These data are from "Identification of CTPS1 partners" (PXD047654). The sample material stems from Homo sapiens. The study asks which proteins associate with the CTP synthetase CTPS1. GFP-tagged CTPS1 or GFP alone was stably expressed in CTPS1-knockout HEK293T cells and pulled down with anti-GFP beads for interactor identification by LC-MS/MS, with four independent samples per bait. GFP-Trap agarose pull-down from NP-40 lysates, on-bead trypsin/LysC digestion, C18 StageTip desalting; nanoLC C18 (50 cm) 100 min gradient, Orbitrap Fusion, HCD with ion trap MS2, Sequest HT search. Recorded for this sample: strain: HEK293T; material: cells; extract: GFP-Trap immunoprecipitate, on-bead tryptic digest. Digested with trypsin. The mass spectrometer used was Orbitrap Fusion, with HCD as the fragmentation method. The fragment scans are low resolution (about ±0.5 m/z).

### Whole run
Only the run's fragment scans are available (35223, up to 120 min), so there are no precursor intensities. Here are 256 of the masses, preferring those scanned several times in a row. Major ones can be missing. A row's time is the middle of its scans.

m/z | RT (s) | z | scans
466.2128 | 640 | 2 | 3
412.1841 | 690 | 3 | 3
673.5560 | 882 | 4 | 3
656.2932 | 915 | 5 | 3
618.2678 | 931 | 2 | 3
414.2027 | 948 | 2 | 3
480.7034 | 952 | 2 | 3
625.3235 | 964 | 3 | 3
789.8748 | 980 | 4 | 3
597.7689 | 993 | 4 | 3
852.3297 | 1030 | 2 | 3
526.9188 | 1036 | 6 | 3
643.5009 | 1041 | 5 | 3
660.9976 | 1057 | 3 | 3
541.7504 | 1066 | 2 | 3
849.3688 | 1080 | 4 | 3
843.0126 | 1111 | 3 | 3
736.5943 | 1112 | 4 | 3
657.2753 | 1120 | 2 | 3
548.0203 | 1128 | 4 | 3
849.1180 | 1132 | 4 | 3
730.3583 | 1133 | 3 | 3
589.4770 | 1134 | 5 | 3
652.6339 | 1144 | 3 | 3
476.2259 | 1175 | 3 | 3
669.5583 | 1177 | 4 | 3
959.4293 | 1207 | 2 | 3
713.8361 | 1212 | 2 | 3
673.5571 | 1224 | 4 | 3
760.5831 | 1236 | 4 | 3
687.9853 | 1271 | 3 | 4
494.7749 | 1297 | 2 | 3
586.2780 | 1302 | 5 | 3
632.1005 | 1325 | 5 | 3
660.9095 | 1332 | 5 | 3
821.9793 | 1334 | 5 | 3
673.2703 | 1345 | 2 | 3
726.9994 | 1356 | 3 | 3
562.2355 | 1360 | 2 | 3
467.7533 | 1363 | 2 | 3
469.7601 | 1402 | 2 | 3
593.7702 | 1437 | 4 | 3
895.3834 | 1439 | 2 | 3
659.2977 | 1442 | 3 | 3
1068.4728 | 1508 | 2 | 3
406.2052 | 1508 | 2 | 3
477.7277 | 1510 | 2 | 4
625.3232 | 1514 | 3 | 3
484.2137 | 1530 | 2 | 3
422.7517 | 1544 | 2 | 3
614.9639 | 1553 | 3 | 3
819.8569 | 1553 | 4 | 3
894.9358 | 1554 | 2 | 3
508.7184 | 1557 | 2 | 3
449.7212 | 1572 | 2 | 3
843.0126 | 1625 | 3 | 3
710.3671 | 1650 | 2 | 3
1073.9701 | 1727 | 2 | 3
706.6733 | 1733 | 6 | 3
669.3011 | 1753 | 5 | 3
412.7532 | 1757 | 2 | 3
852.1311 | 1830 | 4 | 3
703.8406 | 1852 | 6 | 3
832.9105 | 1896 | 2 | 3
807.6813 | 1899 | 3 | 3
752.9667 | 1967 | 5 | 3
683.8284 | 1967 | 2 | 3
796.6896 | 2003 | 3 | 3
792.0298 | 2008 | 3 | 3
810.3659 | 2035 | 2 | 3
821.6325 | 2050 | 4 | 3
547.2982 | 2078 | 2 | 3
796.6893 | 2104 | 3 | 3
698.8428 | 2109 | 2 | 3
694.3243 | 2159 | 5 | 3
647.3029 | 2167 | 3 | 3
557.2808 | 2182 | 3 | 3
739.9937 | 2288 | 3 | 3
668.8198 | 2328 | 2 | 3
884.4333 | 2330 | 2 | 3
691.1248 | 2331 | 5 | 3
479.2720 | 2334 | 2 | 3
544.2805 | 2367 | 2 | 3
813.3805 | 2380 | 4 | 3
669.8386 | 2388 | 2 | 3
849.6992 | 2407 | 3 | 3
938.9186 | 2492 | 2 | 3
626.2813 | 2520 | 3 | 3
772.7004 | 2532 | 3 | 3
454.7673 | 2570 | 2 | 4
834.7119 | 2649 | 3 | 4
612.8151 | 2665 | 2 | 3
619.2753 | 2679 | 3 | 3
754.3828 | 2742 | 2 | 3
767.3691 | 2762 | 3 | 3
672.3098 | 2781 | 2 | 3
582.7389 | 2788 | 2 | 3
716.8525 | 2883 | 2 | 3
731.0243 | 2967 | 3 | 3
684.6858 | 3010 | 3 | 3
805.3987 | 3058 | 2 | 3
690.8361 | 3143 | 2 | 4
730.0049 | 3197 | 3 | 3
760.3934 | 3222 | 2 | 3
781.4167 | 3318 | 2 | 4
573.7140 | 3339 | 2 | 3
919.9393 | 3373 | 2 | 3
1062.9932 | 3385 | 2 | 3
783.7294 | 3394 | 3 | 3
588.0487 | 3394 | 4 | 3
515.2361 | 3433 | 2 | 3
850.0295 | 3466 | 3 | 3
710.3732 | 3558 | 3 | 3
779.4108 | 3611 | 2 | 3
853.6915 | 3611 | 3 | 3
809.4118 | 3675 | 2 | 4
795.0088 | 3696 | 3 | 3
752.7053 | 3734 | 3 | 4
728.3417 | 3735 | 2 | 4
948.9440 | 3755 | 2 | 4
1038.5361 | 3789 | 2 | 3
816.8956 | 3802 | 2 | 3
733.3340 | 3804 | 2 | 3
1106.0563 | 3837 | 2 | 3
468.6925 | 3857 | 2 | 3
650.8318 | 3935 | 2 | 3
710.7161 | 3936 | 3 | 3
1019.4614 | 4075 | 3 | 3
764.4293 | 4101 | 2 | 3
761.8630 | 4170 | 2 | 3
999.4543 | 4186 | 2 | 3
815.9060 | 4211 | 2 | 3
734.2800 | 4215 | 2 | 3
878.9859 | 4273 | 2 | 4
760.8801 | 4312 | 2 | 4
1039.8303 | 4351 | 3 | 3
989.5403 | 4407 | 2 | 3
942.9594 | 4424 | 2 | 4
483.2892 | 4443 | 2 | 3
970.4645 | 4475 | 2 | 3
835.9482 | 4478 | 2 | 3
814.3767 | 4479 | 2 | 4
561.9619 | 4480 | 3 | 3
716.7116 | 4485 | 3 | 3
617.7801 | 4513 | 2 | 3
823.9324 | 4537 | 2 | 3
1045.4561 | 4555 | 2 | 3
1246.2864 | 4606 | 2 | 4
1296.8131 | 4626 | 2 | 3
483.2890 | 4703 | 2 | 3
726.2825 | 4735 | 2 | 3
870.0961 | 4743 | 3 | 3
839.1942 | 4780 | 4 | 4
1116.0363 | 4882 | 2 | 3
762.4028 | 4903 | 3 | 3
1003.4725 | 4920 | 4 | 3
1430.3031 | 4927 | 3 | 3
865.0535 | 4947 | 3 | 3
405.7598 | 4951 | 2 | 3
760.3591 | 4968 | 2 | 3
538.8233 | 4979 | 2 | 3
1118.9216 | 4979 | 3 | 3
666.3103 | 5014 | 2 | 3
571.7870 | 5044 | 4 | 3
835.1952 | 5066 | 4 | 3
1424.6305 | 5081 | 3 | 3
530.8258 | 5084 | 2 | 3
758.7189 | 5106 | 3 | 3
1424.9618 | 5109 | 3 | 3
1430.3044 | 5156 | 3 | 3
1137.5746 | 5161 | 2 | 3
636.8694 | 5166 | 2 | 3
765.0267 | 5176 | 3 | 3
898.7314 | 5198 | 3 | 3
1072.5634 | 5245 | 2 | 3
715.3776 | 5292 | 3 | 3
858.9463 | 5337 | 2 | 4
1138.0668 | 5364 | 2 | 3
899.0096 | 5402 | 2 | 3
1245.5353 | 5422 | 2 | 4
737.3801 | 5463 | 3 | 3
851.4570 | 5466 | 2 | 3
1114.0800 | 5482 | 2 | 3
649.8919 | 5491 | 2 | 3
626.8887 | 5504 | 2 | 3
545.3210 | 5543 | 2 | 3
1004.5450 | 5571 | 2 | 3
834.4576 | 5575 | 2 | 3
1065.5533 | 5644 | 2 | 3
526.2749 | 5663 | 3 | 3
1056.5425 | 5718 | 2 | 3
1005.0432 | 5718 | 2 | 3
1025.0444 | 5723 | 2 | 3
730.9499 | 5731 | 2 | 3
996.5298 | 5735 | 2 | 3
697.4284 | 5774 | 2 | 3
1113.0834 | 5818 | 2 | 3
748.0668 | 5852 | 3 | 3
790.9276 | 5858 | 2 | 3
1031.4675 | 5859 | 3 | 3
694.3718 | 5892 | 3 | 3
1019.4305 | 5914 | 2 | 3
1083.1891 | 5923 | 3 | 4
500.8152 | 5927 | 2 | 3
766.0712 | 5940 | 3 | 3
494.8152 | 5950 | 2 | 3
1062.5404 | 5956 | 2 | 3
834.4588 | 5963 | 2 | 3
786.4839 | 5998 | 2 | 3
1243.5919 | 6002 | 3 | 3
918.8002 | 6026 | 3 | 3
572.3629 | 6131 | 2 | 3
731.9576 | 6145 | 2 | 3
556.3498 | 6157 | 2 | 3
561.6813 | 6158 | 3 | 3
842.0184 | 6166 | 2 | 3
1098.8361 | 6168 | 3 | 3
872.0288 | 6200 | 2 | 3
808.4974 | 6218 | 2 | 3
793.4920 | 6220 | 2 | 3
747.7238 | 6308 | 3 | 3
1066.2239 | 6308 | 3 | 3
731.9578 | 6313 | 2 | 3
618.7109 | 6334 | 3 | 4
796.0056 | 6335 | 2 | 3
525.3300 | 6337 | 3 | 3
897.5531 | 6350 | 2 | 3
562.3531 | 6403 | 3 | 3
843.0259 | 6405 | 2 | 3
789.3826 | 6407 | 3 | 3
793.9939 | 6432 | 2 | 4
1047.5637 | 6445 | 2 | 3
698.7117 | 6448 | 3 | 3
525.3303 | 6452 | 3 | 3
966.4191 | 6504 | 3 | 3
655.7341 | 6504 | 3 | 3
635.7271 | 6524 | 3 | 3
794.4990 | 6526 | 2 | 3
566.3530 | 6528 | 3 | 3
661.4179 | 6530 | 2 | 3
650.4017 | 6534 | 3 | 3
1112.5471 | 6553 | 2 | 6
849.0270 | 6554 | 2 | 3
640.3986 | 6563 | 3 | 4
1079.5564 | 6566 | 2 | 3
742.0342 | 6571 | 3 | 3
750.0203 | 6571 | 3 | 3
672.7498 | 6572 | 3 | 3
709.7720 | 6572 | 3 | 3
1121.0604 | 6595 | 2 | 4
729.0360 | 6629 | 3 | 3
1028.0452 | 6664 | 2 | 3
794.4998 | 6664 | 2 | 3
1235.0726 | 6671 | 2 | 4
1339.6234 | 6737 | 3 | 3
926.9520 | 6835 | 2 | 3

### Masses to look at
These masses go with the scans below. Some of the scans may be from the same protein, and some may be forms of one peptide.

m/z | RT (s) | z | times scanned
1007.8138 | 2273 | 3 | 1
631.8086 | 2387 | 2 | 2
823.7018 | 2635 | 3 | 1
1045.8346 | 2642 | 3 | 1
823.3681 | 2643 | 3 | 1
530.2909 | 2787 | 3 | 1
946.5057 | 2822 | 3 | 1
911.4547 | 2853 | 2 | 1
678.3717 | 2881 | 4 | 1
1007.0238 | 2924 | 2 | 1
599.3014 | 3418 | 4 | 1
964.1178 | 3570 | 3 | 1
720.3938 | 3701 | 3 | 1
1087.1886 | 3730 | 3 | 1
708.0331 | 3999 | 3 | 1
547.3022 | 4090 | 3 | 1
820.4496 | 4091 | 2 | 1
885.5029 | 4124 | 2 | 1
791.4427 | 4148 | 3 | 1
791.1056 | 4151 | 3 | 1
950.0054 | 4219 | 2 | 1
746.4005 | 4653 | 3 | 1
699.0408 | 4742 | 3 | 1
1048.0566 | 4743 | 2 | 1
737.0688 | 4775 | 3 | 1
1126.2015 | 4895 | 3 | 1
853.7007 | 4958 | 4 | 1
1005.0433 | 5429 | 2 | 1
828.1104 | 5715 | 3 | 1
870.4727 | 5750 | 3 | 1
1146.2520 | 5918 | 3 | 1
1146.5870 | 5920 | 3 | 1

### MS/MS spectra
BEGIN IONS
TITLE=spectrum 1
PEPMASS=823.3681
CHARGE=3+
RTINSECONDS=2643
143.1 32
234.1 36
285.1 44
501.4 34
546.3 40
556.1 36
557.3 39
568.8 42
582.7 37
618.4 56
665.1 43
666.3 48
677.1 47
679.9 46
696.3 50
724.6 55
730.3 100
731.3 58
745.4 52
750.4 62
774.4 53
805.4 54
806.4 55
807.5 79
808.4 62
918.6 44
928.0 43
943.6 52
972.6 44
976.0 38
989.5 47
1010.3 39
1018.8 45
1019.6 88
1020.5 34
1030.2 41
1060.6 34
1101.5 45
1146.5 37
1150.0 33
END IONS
Assignment: VANFSNM[Oxidation]DEDDIELEPERNSK
Match confidence: 0.90
Other candidates: none
Fragment annotation: 143.1 is a2; 234.1 is y2; 285.1 is b3; 665.1 is y11++; 679.9 is y17+++; 730.3 is y6; 731.3 is y6 iso1; 805.4 is b14++; 918.6 is y15++ or b16++; 972.6 is y8; 1018.8 is y17++; 1101.5 is y9

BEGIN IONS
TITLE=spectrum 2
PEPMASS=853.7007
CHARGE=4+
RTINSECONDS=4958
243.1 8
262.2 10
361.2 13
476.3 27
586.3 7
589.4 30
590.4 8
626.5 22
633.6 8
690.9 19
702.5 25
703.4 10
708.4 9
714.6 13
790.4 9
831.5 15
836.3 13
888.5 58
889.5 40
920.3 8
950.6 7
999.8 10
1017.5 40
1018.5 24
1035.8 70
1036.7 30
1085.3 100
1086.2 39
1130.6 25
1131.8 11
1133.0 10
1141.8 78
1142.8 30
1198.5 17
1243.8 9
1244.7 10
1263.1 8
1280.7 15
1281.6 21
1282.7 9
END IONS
Assignment: AVQSVRLPGAWDPAAHQGGNGVLLEGELIDVSR
Match confidence: 0.90
Other candidates: none
Fragment annotation: 243.1 is b5++; 262.2 is y2; 361.2 is y3; 476.3 is y4; 589.4 is y5; 590.4 is y5 iso1; 690.9 is b21+++; 702.5 is y6; 703.4 is y6 iso1; 831.5 is y7; 888.5 is y8; 889.5 is y8 iso1; 1017.5 is y9; 1018.5 is y9 iso1; 1035.8 is b21++; 1085.3 is b22++; 1130.6 is y10; 1131.8 is y10 iso1; 1141.8 is b23++; 1198.5 is b24++; 1243.8 is y11; 1263.1 is b25++; 1280.7 is b12; 1281.6 is y25++

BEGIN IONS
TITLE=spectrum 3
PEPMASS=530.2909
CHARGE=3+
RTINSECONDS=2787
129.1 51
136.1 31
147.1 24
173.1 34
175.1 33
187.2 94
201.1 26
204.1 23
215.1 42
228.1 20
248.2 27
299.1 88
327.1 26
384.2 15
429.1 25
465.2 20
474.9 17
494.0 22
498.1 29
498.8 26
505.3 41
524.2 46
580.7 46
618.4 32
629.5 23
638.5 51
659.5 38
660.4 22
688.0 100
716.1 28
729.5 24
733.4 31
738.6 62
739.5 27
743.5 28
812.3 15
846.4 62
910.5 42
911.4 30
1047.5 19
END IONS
Assignment: LTVDLHYLEKETK
Match confidence: 0.98
Other candidates: none
Fragment annotation: 129.1 is y1-H2O; 136.1 is immonium Y; 147.1 is y1; 187.2 is a2; 215.1 is b2; 248.2 is y2; 429.1 is b4; 505.3 is y4; 580.7 is y9++; 629.5 is y10-H2O++; 638.5 is y10++; 688.0 is y11++; 729.5 is y12-H2O++ or y6-H2O; 738.6 is y12++; 910.5 is y7; 911.4 is y7 iso1; 1047.5 is y8

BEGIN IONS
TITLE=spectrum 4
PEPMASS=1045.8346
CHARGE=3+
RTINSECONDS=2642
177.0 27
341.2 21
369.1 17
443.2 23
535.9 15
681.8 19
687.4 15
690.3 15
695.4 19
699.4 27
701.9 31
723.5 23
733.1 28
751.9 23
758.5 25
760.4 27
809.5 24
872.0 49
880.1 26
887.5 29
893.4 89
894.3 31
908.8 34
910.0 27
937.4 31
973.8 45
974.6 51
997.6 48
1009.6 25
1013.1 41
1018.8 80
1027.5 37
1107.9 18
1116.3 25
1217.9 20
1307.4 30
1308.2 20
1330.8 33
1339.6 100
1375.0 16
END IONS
Assignment: VSLSAPM[Oxidation]TTNGLPESTDSKEANLQQNEEK picked at isotope +1
Match confidence: 0.20
Other candidates: VSLSAPM[Oxidation]TTN[Deamidated]GLPESTDSKEANLQQNEEK (0.15); something else (0.65)
The extra dalton could be deamidation or an isotope peak.
Fragment annotation, assuming the first: 758.5 is y6-NH3; 893.4 is y24+++; 973.8 is y17++; 1018.8 is b10; 1116.3 is y20++; 1330.8 is y11; 1375.0 is y25++

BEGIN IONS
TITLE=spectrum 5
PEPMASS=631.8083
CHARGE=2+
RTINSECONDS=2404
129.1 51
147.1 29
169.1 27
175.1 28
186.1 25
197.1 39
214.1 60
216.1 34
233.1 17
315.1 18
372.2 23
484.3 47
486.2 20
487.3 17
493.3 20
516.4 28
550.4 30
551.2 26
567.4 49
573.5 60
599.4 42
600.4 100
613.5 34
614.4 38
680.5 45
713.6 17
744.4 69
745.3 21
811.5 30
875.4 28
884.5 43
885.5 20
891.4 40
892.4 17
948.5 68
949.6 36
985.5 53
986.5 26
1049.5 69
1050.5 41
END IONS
Assignment: VNTGFLM[Oxidation]SSYK
Match confidence: 0.99
Other candidates: none
Fragment annotation: 129.1 is y1-H2O; 147.1 is y1; 186.1 is a2; 197.1 is b2-NH3; 214.1 is b2; 315.1 is b3; 372.2 is b4; 484.3 is y4; 516.4 is y9-H2O++; 614.4 is b6-H2O; 744.4 is y6; 745.3 is y6 iso1; 891.4 is y7; 892.4 is y7 iso1; 948.5 is y8; 949.6 is y8 iso1; 1049.5 is y9; 1050.5 is y9 iso1

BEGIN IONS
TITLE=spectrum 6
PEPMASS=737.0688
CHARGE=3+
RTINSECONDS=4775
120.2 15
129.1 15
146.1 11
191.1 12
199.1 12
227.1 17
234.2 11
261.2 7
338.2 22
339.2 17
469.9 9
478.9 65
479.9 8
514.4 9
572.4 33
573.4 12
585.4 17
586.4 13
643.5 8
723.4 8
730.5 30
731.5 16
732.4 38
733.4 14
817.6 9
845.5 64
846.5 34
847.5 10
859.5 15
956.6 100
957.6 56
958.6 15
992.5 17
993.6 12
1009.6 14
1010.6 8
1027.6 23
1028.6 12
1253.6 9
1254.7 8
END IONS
Assignment: KEDLVFIFW[Trp->Kynurenin]APESAPLKSK
Match confidence: 0.90
Other candidates: none
Fragment annotation: 120.2 is immonium F; 129.1 is y1-H2O; 234.2 is y2; 469.9 is y9-H2O++; 478.9 is y9++; 514.4 is y10++; 572.4 is y5; 573.4 is y5 iso1; 585.4 is b5; 643.5 is y6; 730.5 is y7; 731.5 is y7 iso1; 732.4 is b6; 733.4 is b6 iso1; 817.6 is a7; 845.5 is b7; 846.5 is b7 iso1; 859.5 is y8; 956.6 is y9; 957.6 is y9 iso1; 992.5 is b8; 993.6 is b8 iso1; 1009.6 is y10-H2O; 1027.6 is y10; 1028.6 is y10 iso1; 1253.6 is b10; 1254.7 is b10 iso1

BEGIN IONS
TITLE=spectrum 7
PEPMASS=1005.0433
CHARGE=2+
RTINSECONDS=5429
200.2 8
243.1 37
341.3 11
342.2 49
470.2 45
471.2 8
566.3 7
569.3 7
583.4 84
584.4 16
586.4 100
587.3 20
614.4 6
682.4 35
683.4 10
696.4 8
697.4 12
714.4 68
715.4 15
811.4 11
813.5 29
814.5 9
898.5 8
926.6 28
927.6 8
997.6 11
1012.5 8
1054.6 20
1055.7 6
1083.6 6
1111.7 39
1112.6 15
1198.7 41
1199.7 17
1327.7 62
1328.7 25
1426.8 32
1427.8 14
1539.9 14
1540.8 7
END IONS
Assignment: QVKLVNIRNDDIADGNPK
Match confidence: 0.35
Other candidates: QVKLNVIRNDDIADGNPK (0.05); something else (0.60)
Two adjacent residues could be the other way round.
Fragment annotation, assuming the first: 200.2 is a2; 341.3 is y3-NH3; 583.4 is y6-H2O; 584.4 is y6-H2O iso1; 682.4 is b6; 683.4 is b6 iso1; 696.4 is y7-H2O; 697.4 is y7-NH3; 714.4 is y7; 715.4 is y7 iso1; 811.4 is y8-H2O; 926.6 is y9-H2O; 927.6 is y9-H2O iso1; 1327.7 is y12; 1328.7 is y12 iso1

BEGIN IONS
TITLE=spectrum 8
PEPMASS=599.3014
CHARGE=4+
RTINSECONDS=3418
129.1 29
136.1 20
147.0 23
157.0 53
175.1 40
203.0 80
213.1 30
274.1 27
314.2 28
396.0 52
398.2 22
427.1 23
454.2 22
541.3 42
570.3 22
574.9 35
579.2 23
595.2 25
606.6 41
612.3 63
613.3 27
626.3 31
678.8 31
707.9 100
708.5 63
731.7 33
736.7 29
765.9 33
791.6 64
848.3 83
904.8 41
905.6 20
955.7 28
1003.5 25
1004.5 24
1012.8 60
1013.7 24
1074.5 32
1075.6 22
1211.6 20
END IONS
Assignment: SDAPDTLLLEKHADYIASYGSK
Match confidence: 0.99
Other candidates: none
Fragment annotation: 129.1 is y1-H2O; 136.1 is immonium Y; 147.0 is y1; 175.1 is a2; 203.0 is b2; 274.1 is b3; 454.2 is y4; 541.3 is y5; 606.6 is y11++; 612.3 is y6; 613.3 is y6 iso1; 707.9 is y19+++; 731.7 is y20+++; 791.6 is y14++; 848.3 is y15++; 904.8 is y16++; 1003.5 is y9; 1012.8 is y18++; 1074.5 is y10; 1075.6 is y10 iso1; 1211.6 is y11

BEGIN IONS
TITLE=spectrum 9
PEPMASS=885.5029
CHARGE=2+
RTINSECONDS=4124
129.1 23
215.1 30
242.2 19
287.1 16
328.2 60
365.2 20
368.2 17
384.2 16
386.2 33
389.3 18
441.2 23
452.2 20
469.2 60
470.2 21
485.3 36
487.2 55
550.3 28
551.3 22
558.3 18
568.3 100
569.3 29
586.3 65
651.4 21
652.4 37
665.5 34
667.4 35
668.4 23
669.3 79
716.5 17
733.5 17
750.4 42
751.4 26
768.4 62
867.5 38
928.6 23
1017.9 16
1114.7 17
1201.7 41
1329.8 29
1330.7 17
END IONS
Assignment: DVIIKSDAPDTLLLEK
Match confidence: 0.99
Other candidates: none
Fragment annotation: 129.1 is y1-H2O; 215.1 is b2; 328.2 is b3; 389.3 is y3; 441.2 is b4; 485.3 is y4-NH3; 558.3 is y10++; 665.5 is y12++; 716.5 is y6; 928.6 is y8; 1114.7 is y10; 1201.7 is y11; 1329.8 is y12; 1330.7 is y12 iso1

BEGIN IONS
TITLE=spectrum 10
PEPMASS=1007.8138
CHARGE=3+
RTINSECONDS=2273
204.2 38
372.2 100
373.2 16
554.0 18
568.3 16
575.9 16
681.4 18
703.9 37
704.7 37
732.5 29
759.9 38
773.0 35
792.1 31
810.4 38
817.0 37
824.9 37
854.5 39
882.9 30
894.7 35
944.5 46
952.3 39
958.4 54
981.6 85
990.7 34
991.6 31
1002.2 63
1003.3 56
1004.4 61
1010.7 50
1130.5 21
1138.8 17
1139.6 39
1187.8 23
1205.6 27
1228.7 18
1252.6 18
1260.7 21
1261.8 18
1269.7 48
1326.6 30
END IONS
Assignment: GRGGPPGQFHDNAN[Deamidated]GGQNGTVQEIM[Oxidation]IPAGK
Match confidence: 0.75
Other candidates: GRGGPPGQFHDN[Deamidated]ANGGQNGTVQEIM[Oxidation]IPAGK (0.10); something else (0.15)
Localization is not certain.
Fragment annotation, assuming the first: 204.2 is y2; 372.2 is y4; 373.2 is y4 iso1; 554.0 is b11++; 703.9 is b14++; 732.5 is b15++; 759.9 is b23+++; 824.9 is b17++; 854.5 is b9; 958.4 is y19++; 1002.2 is precursor-H2O+++; 1010.7 is b21++; 1130.5 is b23-NH3++ or b23-H2O++; 1138.8 is b23++

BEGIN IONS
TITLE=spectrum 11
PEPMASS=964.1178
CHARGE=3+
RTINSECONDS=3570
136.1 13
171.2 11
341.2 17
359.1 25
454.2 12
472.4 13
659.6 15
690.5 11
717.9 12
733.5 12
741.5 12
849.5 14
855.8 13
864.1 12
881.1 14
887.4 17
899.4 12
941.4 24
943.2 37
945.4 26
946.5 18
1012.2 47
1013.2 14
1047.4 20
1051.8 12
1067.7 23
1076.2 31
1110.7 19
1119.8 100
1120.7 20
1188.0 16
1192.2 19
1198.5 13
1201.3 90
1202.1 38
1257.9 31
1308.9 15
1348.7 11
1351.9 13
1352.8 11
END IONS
Assignment: STSTLYSQFQTAESENRSYEGTLYK
Match confidence: 0.90
Other candidates: none
Fragment annotation: 136.1 is immonium Y; 171.2 is b2-H2O; 359.1 is b4-H2O; 717.9 is y18+++; 1012.2 is y17++; 1076.2 is y18++; 1110.7 is y19-H2O++; 1119.8 is y19++; 1192.2 is y20-H2O++; 1201.3 is y20++; 1257.9 is y21++; 1351.9 is y23++

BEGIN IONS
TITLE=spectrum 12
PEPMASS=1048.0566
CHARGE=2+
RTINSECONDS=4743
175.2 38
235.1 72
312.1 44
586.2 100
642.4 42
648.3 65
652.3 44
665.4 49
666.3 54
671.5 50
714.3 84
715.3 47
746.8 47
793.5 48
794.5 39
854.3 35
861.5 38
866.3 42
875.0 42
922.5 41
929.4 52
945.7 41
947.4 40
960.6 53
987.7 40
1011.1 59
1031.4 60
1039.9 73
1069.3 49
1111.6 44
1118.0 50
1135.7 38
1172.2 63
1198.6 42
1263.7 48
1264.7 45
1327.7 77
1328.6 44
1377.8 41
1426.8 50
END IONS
Assignment: AYIQENLELVEKGFSNLK
Match confidence: 0.90
Other candidates: none
Fragment annotation: 235.1 is b2; 665.4 is y6; 793.5 is y7; 922.5 is y8; 1263.7 is y11; 1264.7 is y11 iso1

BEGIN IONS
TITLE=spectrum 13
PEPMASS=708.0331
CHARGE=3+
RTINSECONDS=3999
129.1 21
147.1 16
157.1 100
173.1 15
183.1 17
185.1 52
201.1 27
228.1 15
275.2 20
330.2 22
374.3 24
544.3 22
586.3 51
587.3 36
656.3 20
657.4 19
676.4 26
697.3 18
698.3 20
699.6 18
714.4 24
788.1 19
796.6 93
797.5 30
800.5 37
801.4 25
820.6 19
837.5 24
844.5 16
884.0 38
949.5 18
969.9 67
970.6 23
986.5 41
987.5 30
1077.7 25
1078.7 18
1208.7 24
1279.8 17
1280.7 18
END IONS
Assignment: ALGDSSPSQAMQEYIAVVKK
Match confidence: 0.99
Other candidates: none
Fragment annotation: 129.1 is y1-H2O; 147.1 is y1; 157.1 is a2; 185.1 is b2; 275.2 is y2; 374.3 is y3; 544.3 is y5; 697.3 is b8-H2O; 698.3 is b8-NH3; 796.6 is y14++; 820.6 is y7; 949.5 is y8; 969.9 is y18++; 1077.7 is y9; 1078.7 is y9 iso1; 1208.7 is y10; 1279.8 is y11

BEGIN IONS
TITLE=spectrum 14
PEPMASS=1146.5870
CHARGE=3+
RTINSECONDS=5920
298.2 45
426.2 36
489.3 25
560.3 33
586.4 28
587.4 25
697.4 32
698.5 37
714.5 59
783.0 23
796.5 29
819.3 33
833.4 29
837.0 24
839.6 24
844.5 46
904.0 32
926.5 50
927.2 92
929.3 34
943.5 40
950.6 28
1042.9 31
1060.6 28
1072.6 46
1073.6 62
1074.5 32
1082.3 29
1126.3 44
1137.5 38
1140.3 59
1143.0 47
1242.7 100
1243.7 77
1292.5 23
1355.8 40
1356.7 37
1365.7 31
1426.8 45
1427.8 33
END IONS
Assignment: GYPGDYTKGVEITGFPEAQALGLEVFHAGTALK picked at isotope +1
Match confidence: 0.90
Other candidates: none
Fragment annotation: 489.3 is y5; 560.3 is y6; 697.4 is y7; 844.5 is y8; 926.5 is y18++; 943.5 is y9; 1072.6 is y10; 1140.3 is precursor-H2O+++; 1242.7 is y12; 1243.7 is y12 iso1; 1355.8 is y13; 1356.7 is y13 iso1; 1426.8 is y14; 1427.8 is y14 iso1

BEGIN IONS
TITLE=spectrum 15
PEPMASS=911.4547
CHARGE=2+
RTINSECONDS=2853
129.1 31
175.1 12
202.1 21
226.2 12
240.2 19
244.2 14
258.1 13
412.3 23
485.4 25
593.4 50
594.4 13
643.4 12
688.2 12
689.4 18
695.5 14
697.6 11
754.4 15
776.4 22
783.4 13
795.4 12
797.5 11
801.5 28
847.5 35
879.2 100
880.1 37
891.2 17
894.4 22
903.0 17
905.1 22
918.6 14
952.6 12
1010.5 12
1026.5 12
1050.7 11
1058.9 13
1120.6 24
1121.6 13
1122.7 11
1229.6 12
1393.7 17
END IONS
Assignment: SNLNPDAKEFIPGEKY
Match confidence: 0.90
Other candidates: none
Fragment annotation: 202.1 is b2; 412.3 is b4-NH3; 485.4 is b9++; 593.4 is y5; 594.4 is y5 iso1; 688.2 is y6-H2O or y12-H2O++; 689.4 is y6-NH3; 695.5 is b7-NH3; 697.6 is y12++; 754.4 is y13++; 1229.6 is b11; 1393.7 is y12

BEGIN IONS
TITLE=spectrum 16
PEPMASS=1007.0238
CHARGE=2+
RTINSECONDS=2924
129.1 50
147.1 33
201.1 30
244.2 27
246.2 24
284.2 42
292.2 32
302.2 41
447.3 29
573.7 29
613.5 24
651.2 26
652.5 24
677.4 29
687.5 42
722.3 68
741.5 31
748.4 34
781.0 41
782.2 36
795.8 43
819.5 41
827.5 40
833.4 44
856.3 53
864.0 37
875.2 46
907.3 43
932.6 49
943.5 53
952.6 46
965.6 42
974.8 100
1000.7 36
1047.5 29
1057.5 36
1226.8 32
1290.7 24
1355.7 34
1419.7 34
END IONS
Assignment: SLTYKESGVDIAAGNM[Oxidation]LVK picked at isotope +1
Match confidence: 0.99
Other candidates: none
Fragment annotation: 129.1 is y1-H2O; 147.1 is y1; 201.1 is b2; 246.2 is y2; 284.2 is b3-H2O; 302.2 is b3; 447.3 is b4-H2O; 573.7 is y11++; 677.4 is y6; 722.3 is b6; 748.4 is y7; 819.5 is y8; 827.5 is b16++; 856.3 is y16++; 932.6 is y9; 965.6 is b9; 1047.5 is y10; 1290.7 is y13; 1419.7 is y14

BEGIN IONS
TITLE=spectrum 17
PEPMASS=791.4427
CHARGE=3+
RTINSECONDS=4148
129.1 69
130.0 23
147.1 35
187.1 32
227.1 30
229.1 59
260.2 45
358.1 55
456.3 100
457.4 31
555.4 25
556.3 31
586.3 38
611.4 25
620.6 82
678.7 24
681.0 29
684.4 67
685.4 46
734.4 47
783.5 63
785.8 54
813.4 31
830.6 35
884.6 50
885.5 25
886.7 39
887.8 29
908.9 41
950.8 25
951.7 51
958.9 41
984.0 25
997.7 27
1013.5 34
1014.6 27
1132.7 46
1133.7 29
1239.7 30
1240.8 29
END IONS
Assignment: LDELKLKYEPEETVEVPVLK picked at isotope +1
Match confidence: 0.99
Other candidates: none
Fragment annotation: 129.1 is y1-H2O; 147.1 is y1; 229.1 is b2; 260.2 is y2; 358.1 is b3; 456.3 is y4; 457.4 is y4 iso1; 555.4 is y5; 611.4 is y11-H2O++; 620.6 is y11++; 684.4 is y6; 783.5 is y7; 830.6 is y14++; 884.6 is y8; 885.5 is y8 iso1; 908.9 is b15++; 950.8 is y16++; 958.9 is b16++; 1013.5 is y9; 1014.6 is y9 iso1; 1132.7 is b9; 1133.7 is b9 iso1; 1239.7 is y11; 1240.8 is y11 iso1

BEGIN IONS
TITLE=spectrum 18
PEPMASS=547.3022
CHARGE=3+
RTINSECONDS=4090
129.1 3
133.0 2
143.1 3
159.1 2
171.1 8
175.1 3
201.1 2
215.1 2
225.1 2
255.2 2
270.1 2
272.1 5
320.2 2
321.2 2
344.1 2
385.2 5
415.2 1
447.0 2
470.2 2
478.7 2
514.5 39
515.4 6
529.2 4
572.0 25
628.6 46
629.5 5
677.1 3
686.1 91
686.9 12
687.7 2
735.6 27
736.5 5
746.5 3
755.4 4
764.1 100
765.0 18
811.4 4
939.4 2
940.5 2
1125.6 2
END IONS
Assignment: LGVDLDAQTWRIPR
Match confidence: 0.99
Other candidates: none
Fragment annotation: 143.1 is a2; 159.1 is immonium W; 171.1 is b2; 175.1 is y1; 272.1 is y2; 514.5 is y8++; 572.0 is y9++; 628.6 is y10++ or b11++; 686.1 is y11++; 735.6 is y12++; 764.1 is y13++; 811.4 is y6-NH3; 939.4 is y7-NH3; 940.5 is y7-NH3 iso1

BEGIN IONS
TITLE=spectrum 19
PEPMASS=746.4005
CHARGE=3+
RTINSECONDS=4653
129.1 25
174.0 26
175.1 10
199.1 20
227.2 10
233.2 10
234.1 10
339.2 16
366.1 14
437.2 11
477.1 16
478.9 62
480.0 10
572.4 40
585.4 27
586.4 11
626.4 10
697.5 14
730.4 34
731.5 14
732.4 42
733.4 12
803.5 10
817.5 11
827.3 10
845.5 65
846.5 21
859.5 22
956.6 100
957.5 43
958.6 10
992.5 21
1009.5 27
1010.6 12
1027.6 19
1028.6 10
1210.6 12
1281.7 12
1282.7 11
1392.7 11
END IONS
Against scan 6, this peptide measures about 28.00 Da heavier. Recurring here: that scan's b8, y2, y5, y7, y8, y9, y9++ and y10. Shifted by that mass: scan 6's b10 to 1281.7.
Assignment: KEDLVFIFW[Dioxidation]APESAPLKSK
Match confidence: 0.90
Other candidates: none
Fragment annotation: 234.1 is y2; 478.9 is y9++; 572.4 is y5; 585.4 is b5; 586.4 is b5 iso1; 626.4 is y6-NH3; 730.4 is y7; 731.5 is y7 iso1; 732.4 is b6; 733.4 is b6 iso1; 827.3 is y14++ or b7-H2O; 845.5 is b7; 846.5 is b7 iso1; 859.5 is y8; 956.6 is y9; 957.5 is y9 iso1; 992.5 is b8; 1027.6 is y10; 1028.6 is y10 iso1; 1210.6 is b9; 1281.7 is b10; 1282.7 is b10 iso1; 1392.7 is y12

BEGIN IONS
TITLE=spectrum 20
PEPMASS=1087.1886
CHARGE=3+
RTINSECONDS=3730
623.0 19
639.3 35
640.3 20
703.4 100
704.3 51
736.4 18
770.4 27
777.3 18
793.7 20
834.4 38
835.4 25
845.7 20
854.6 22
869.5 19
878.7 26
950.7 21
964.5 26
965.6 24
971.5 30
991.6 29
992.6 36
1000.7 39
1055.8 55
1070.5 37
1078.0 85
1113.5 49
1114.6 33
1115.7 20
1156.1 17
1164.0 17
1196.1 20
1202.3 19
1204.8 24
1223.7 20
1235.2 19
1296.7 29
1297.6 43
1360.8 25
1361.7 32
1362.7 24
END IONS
Assignment: AADGPGDRFIIGESQAGEQPTQTVMPGQVM[Oxidation]R
Match confidence: 0.60
Other candidates: something else (0.40)
Fragment annotation: 703.4 is y6; 704.3 is y6 iso1; 793.7 is b16++; 834.4 is y7; 835.4 is y7 iso1; 869.5 is b9-H2O; 950.7 is b19++; 1000.7 is b10; 1113.5 is b11 or b22++; 1164.0 is b23++; 1204.8 is b24-H2O++; 1360.8 is y12

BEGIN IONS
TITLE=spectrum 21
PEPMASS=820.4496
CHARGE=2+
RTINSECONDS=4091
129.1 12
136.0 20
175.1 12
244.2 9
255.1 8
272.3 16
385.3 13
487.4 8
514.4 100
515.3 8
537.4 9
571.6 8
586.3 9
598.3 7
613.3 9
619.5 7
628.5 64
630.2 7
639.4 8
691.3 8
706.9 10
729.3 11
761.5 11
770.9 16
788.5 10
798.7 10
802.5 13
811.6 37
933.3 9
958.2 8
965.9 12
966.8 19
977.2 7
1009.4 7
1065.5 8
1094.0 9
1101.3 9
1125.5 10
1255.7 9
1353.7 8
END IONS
The same neutral mass as scan 18, at another charge and at about the same time. Recurring here: that scan's y1, y2 and y8++.
Assignment: LGVDLDAQTWRIPR
Match confidence: 0.90
Other candidates: none
Fragment annotation: 175.1 is y1; 255.1 is y2-NH3; 272.3 is y2; 385.3 is b4 or y3; 514.4 is y8++; 613.3 is b6; 628.5 is y10++ or b11++; 811.6 is precursor-H2O++; 1125.5 is y9-NH3; 1255.7 is y10 or b11; 1353.7 is y11-NH3

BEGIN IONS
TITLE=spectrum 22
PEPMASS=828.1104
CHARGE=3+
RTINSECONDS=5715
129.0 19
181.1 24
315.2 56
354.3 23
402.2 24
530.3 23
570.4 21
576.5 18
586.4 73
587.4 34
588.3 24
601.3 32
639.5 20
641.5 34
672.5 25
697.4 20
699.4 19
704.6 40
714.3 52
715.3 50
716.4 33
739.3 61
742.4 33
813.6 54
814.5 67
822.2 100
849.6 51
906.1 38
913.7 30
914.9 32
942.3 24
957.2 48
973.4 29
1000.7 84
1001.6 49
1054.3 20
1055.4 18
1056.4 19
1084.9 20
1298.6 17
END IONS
Assignment: [Myristoyl]-GSQSSKAPRGDVTAEEAAGASPAK
Match confidence: 0.50
Other candidates: something else (0.50)
Fragment annotation: 129.0 is y1-H2O; 315.2 is y3; 402.2 is y4; 530.3 is y6; 570.4 is b4; 601.3 is y7 or y13++; 639.5 is b5-H2O; 641.5 is b11++; 672.5 is y8; 739.3 is y23+++; 822.2 is precursor-H2O+++; 849.6 is y18++; 906.1 is b16++; 913.7 is y19++; 957.2 is y20++; 1000.7 is y21++; 1084.9 is b21++; 1298.6 is y14-H2O

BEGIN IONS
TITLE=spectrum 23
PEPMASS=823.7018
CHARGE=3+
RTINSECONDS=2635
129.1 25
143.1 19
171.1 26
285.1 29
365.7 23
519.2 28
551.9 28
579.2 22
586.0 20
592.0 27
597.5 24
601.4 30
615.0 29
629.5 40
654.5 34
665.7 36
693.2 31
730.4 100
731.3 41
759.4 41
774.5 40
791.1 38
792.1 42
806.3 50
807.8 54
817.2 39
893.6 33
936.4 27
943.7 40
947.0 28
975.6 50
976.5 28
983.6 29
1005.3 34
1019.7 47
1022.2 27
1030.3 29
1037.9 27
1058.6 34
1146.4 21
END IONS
Assignment: VANFSNM[Oxidation]DEDDIELEPERNSK picked at isotope +1
Match confidence: 0.85
Other candidates: something else (0.15)
Fragment annotation: 129.1 is y1-H2O; 143.1 is a2 or b3++; 171.1 is b2; 285.1 is b3; 365.7 is y6++; 519.2 is b5; 665.7 is y11++; 730.4 is y6; 731.3 is y6 iso1; 975.6 is y16++

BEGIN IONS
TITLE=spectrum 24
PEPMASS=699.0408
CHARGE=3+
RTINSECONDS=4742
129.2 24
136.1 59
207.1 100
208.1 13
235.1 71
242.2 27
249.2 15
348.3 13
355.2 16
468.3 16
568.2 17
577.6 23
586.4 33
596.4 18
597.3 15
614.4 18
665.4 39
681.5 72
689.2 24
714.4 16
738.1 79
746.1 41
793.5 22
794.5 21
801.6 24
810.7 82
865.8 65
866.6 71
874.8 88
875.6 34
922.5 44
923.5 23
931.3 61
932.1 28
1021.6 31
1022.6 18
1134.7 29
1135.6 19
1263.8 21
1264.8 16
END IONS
The same neutral mass as scan 12, at another charge and at about the same time. Shared peaks include that scan's b2, y6, y7, y8 and y11.
Assignment: AYIQENLELVEKGFSNLK
Match confidence: 0.99
Other candidates: none
Fragment annotation: 129.2 is y1-H2O; 136.1 is immonium Y; 207.1 is a2; 235.1 is b2; 242.2 is y2-H2O; 348.3 is b3; 568.2 is y10++; 665.4 is y6; 689.2 is y12++; 746.1 is y13++; 793.5 is y7; 801.6 is y14-H2O++; 810.7 is y14++; 874.8 is y15++; 922.5 is y8; 923.5 is y8 iso1; 931.3 is y16++; 1021.6 is y9; 1022.6 is y9 iso1; 1134.7 is y10; 1135.6 is y10 iso1; 1263.8 is y11; 1264.8 is y11 iso1

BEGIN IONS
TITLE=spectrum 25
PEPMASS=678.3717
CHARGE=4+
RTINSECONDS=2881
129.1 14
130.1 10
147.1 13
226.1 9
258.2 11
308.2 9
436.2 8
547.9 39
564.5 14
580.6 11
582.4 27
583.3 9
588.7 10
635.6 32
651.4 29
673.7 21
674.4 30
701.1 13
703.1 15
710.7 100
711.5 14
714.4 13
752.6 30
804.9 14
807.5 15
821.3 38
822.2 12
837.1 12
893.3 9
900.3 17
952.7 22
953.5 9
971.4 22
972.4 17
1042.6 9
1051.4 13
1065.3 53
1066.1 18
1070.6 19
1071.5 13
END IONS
Assignment: IDRLTDEGAVHVNDRIVPQPPLQK
Match confidence: 0.99
Other candidates: none
Fragment annotation: 129.1 is y1-H2O; 147.1 is y1; 258.2 is y2-NH3; 547.9 is y14+++; 582.4 is y5; 583.3 is y5 iso1; 635.6 is b17+++; 703.1 is y12++; 710.7 is b19+++ or b13++; 714.4 is b6; 752.6 is y13++; 807.5 is y7; 821.3 is y14++; 900.3 is b8; 952.7 is b17++; 971.4 is b9; 972.4 is b9 iso1; 1065.3 is b19++; 1070.6 is b10; 1071.5 is b10 iso1

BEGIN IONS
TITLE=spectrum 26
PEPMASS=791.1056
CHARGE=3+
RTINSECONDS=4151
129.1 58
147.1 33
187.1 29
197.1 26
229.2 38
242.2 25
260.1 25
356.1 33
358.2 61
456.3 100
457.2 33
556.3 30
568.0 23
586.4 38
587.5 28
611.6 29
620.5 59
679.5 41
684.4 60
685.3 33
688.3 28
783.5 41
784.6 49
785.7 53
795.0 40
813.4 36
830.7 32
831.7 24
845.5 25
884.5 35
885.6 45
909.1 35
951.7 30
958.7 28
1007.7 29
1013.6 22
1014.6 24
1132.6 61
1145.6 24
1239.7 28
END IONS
Assignment: LDELKLKYEPEETVEVPVLK
Match confidence: 0.99
Other candidates: none
Fragment annotation: 129.1 is y1-H2O; 147.1 is y1; 229.2 is b2; 242.2 is y2-H2O; 260.1 is y2; 358.2 is b3; 456.3 is y4; 457.2 is y4 iso1; 611.6 is y11-H2O++; 620.5 is y11++; 684.4 is y6; 685.3 is y6 iso1; 783.5 is y7; 795.0 is b13++; 830.7 is y14++; 884.5 is y8; 909.1 is b15++; 958.7 is b16++; 1007.7 is y17++; 1013.6 is y9; 1132.6 is b9; 1239.7 is y11

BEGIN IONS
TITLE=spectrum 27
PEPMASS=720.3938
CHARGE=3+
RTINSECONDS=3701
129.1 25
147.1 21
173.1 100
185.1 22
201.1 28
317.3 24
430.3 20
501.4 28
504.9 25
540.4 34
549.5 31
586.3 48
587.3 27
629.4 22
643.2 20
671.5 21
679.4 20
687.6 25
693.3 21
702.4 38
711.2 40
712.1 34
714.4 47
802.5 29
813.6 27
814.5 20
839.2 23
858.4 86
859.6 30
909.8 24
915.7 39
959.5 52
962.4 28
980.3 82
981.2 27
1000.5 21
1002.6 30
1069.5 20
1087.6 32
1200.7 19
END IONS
Assignment: SLEDIRSQASLTTQQAIGLK
Match confidence: 0.99
Other candidates: none
Fragment annotation: 129.1 is y1-H2O; 147.1 is y1; 173.1 is a2; 201.1 is b2; 317.3 is y3; 430.3 is y4; 501.4 is y5; 629.4 is y6; 702.4 is b13++; 714.4 is b6; 858.4 is y8 or y16++; 915.7 is y17++; 959.5 is y9; 980.3 is y18++; 1000.5 is b9; 1069.5 is b10-H2O; 1087.6 is b10; 1200.7 is b11

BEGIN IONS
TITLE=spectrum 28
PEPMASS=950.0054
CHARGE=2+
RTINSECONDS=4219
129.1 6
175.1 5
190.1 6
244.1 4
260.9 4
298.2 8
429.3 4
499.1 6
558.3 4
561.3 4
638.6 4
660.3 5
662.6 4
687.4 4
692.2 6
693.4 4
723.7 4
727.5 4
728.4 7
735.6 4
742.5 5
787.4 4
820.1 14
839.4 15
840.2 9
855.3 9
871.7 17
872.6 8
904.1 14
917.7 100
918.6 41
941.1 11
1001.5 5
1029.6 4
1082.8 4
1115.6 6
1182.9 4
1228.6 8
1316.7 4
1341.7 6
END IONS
Assignment: [Acetyl]-M[Oxidation]APAEILNGKEISAQIR
Match confidence: 0.99
Other candidates: none
Fragment annotation: 175.1 is y1; 190.1 is b1; 429.3 is b4; 687.4 is y6; 742.5 is b14++; 820.1 is y15++; 855.3 is y16++; 941.1 is precursor-H2O++; 1001.5 is y9; 1115.6 is y10; 1228.6 is y11; 1341.7 is y12

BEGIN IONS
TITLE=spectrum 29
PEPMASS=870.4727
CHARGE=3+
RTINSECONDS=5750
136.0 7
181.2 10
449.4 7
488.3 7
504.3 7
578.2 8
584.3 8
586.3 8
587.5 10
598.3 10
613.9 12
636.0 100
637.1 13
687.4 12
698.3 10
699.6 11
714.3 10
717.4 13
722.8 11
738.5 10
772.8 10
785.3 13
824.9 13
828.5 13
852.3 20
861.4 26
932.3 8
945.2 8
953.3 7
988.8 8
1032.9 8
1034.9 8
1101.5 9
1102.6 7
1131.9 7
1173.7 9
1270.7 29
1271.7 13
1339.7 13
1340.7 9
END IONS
Assignment: VNM[Oxidation]KDLPSLDPLPPYILAEAQLR
Match confidence: 0.60
Other candidates: something else (0.40)
Fragment annotation: 136.0 is immonium Y; 181.2 is b3++; 586.3 is b5-H2O; 587.5 is y10++; 598.3 is y5-H2O; 613.9 is b11++; 636.0 is y11++; 687.4 is y6; 717.4 is b6; 988.8 is b18-H2O++; 1101.5 is a10; 1173.7 is y10; 1270.7 is y11; 1271.7 is y11 iso1; 1339.7 is b12; 1340.7 is b12 iso1

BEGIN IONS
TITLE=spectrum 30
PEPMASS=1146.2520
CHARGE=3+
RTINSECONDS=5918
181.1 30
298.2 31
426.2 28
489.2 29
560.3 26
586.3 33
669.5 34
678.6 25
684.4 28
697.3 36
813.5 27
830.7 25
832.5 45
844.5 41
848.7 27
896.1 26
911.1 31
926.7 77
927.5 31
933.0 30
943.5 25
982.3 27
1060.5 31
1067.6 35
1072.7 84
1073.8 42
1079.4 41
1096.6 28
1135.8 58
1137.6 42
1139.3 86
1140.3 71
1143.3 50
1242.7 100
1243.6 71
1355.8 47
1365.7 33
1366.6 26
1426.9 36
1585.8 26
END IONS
Assignment: GYPGDYTKGVEITGFPEAQALGLEVFHAGTALK
Match confidence: 0.90
Other candidates: none
Fragment annotation: 489.2 is y5; 560.3 is y6; 678.6 is y13++; 697.3 is y7; 813.5 is y16++; 844.5 is y8; 926.7 is y18++; 933.0 is b18-H2O++; 943.5 is y9; 1072.7 is y10; 1073.8 is y10 iso1; 1079.4 is y21++; 1135.8 is y22++; 1242.7 is y12; 1243.6 is y12 iso1; 1355.8 is y13; 1426.9 is y14; 1585.8 is b15

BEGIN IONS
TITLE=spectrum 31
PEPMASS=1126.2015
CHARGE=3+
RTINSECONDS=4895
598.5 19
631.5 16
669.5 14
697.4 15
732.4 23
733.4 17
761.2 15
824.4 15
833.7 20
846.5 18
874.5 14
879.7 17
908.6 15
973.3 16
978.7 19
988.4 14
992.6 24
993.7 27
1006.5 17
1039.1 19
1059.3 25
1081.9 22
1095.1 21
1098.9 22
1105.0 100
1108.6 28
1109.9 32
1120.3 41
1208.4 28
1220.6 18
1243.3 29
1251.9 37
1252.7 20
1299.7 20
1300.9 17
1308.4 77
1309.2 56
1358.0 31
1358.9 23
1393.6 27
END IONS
Assignment: SDLQM[Oxidation]AVLSFEKDDDHN[Deamidated]GHIDFITAASNLR
Match confidence: 0.40
Other candidates: SDLQM[Oxidation]AVLSFEKDDDHNGHIDFITAASN[Deamidated]LR (0.35); SDLQM[Oxidation]AVLSFEKDDDHNGHIDFITAASNLR picked at isotope +1 (0.15)
The extra dalton could be deamidation or an isotope peak.
Fragment annotation, assuming the first: 631.5 is y6; 732.4 is y7; 761.2 is b7; 874.5 is b8; 978.7 is y26+++; 992.6 is y9; 1006.5 is y18++; 1059.3 is y28+++; 1108.6 is b10; 1120.3 is precursor-H2O+++; 1220.6 is y11; 1251.9 is y22++; 1308.4 is y23++; 1358.0 is y12 or y24++; 1393.6 is y25++

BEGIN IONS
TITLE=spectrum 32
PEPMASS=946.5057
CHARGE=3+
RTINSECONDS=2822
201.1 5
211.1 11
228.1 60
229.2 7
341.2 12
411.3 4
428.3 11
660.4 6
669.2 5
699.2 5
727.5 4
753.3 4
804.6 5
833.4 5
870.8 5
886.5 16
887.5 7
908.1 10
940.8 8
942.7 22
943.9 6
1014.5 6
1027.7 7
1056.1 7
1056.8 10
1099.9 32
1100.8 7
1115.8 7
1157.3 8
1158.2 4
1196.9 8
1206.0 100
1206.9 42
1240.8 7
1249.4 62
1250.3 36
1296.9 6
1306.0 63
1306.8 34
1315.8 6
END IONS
Assignment: VQISPDSGGLPERSVSLTGAPESVQKAK
Match confidence: 0.99
Other candidates: none
Fragment annotation: 201.1 is y2-NH3; 211.1 is b2-NH3; 228.1 is b2; 341.2 is b3; 428.3 is b4; 660.4 is y6; 870.8 is y26+++; 886.5 is y8; 887.5 is y8 iso1; 942.7 is y18++; 1014.5 is y10; 1027.7 is y20++; 1056.1 is y21++; 1099.9 is y22++; 1115.8 is y11; 1157.3 is y23++; 1206.0 is y24++; 1249.4 is y25++; 1306.0 is y26++; 1315.8 is y13

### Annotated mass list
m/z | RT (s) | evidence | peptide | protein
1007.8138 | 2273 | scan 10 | GRGGPPGQFHDNAN[Deamidated]GGQNGTVQEIM[Oxidation]IPAGK (site uncertain) | KHSRP
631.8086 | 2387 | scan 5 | VNTGFLM[Oxidation]SSYK | ARPIN
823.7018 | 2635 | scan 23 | VANFSNM[Oxidation]DEDDIELEPERNSK picked at isotope +1 | CHD1
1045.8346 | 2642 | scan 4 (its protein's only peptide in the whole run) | VSLSAPM[Oxidation]TTNGLPESTDSKEANLQQNEEK picked at isotope +1 (only a guess) | PPP4R2, if the peptide is right (rests on one peptide)
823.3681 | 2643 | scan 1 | VANFSNM[Oxidation]DEDDIELEPERNSK | CHD1
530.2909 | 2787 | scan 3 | LTVDLHYLEKETK | HAUS6
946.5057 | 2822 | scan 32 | VQISPDSGGLPERSVSLTGAPESVQKAK | KHSRP
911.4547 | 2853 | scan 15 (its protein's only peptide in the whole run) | SNLNPDAKEFIPGEKY | PAIP2B (rests on one peptide)
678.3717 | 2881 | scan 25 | IDRLTDEGAVHVNDRIVPQPPLQK | SEC24B
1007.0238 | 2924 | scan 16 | SLTYKESGVDIAAGNM[Oxidation]LVK picked at isotope +1 | GART
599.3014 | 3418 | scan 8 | SDAPDTLLLEKHADYIASYGSK | RABGGTB
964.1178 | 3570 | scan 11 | STSTLYSQFQTAESENRSYEGTLYK | SBF1
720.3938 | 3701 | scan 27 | SLEDIRSQASLTTQQAIGLK | POLL
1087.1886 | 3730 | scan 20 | AADGPGDRFIIGESQAGEQPTQTVMPGQVM[Oxidation]R (uncertain) | GPHN, if the peptide is right
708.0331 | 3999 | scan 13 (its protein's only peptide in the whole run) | ALGDSSPSQAMQEYIAVVKK | ACBD6 (rests on one peptide)
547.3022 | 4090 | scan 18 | LGVDLDAQTWRIPR | GART
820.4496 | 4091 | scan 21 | LGVDLDAQTWRIPR | GART
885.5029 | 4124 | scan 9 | DVIIKSDAPDTLLLEK | RABGGTB
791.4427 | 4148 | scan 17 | LDELKLKYEPEETVEVPVLK picked at isotope +1 | SPDL1
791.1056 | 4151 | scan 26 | LDELKLKYEPEETVEVPVLK | SPDL1
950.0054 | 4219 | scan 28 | [Acetyl]-M[Oxidation]APAEILNGKEISAQIR | MTHFD1
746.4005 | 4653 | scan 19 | KEDLVFIFW[Dioxidation]APESAPLKSK | CFL1 (or a close relative)
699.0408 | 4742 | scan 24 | AYIQENLELVEKGFSNLK | MTHFD1
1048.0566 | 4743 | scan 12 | AYIQENLELVEKGFSNLK | MTHFD1
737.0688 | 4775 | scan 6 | KEDLVFIFW[Trp->Kynurenin]APESAPLKSK | CFL1 (or a close relative)
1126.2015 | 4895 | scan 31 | SDLQM[Oxidation]AVLSFEKDDDHN[Deamidated]GHIDFITAASNLR (uncertain) | UBA6
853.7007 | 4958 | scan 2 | AVQSVRLPGAWDPAAHQGGNGVLLEGELIDVSR | ARPIN
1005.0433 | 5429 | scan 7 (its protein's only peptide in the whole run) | QVKLVNIRNDDIADGNPK (only a guess) | PLEC, if the peptide is right (rests on one peptide)
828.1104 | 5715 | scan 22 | [Myristoyl]-GSQSSKAPRGDVTAEEAAGASPAK (only a guess) | MARCKSL1, if the peptide is right
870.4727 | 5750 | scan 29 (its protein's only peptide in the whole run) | VNM[Oxidation]KDLPSLDPLPPYILAEAQLR (uncertain) | CTU2, if the peptide is right (rests on one peptide)
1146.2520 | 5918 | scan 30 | GYPGDYTKGVEITGFPEAQALGLEVFHAGTALK | GART
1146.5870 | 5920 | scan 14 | GYPGDYTKGVEITGFPEAQALGLEVFHAGTALK picked at isotope +1 | GART

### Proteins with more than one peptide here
- Scans 2 and 5: 2 peptides of Arpin (ARPIN, Q7Z6K5). These scans cover residues 14-46 and 91-101 of its 226 residues.
- Scans 8 and 9: 2 peptides of Geranylgeranyl transferase type-2 subunit beta (RABGGTB, P53611). These scans cover residues 7-33 of its 331 residues.
- Scans 10 and 32: 2 peptides of Far upstream element-binding protein 2 (KHSRP, Q92945). These scans cover residues 178-205 and 215-244 of its 711 residues.
- Scans 12, 24 and 28: 2 peptides of C-1-tetrahydrofolate synthase, cytoplasmic (MTHFD1, P11586). These scans cover residues 1-17 and 722-739 of its 935 residues.
- Scans 14, 16, 18, 21 and 30: 3 peptides of Trifunctional purine biosynthetic protein adenosine-3 (GART, P22102). These scans cover residues 343-375, 434-452 and 698-711 of its 1010 residues.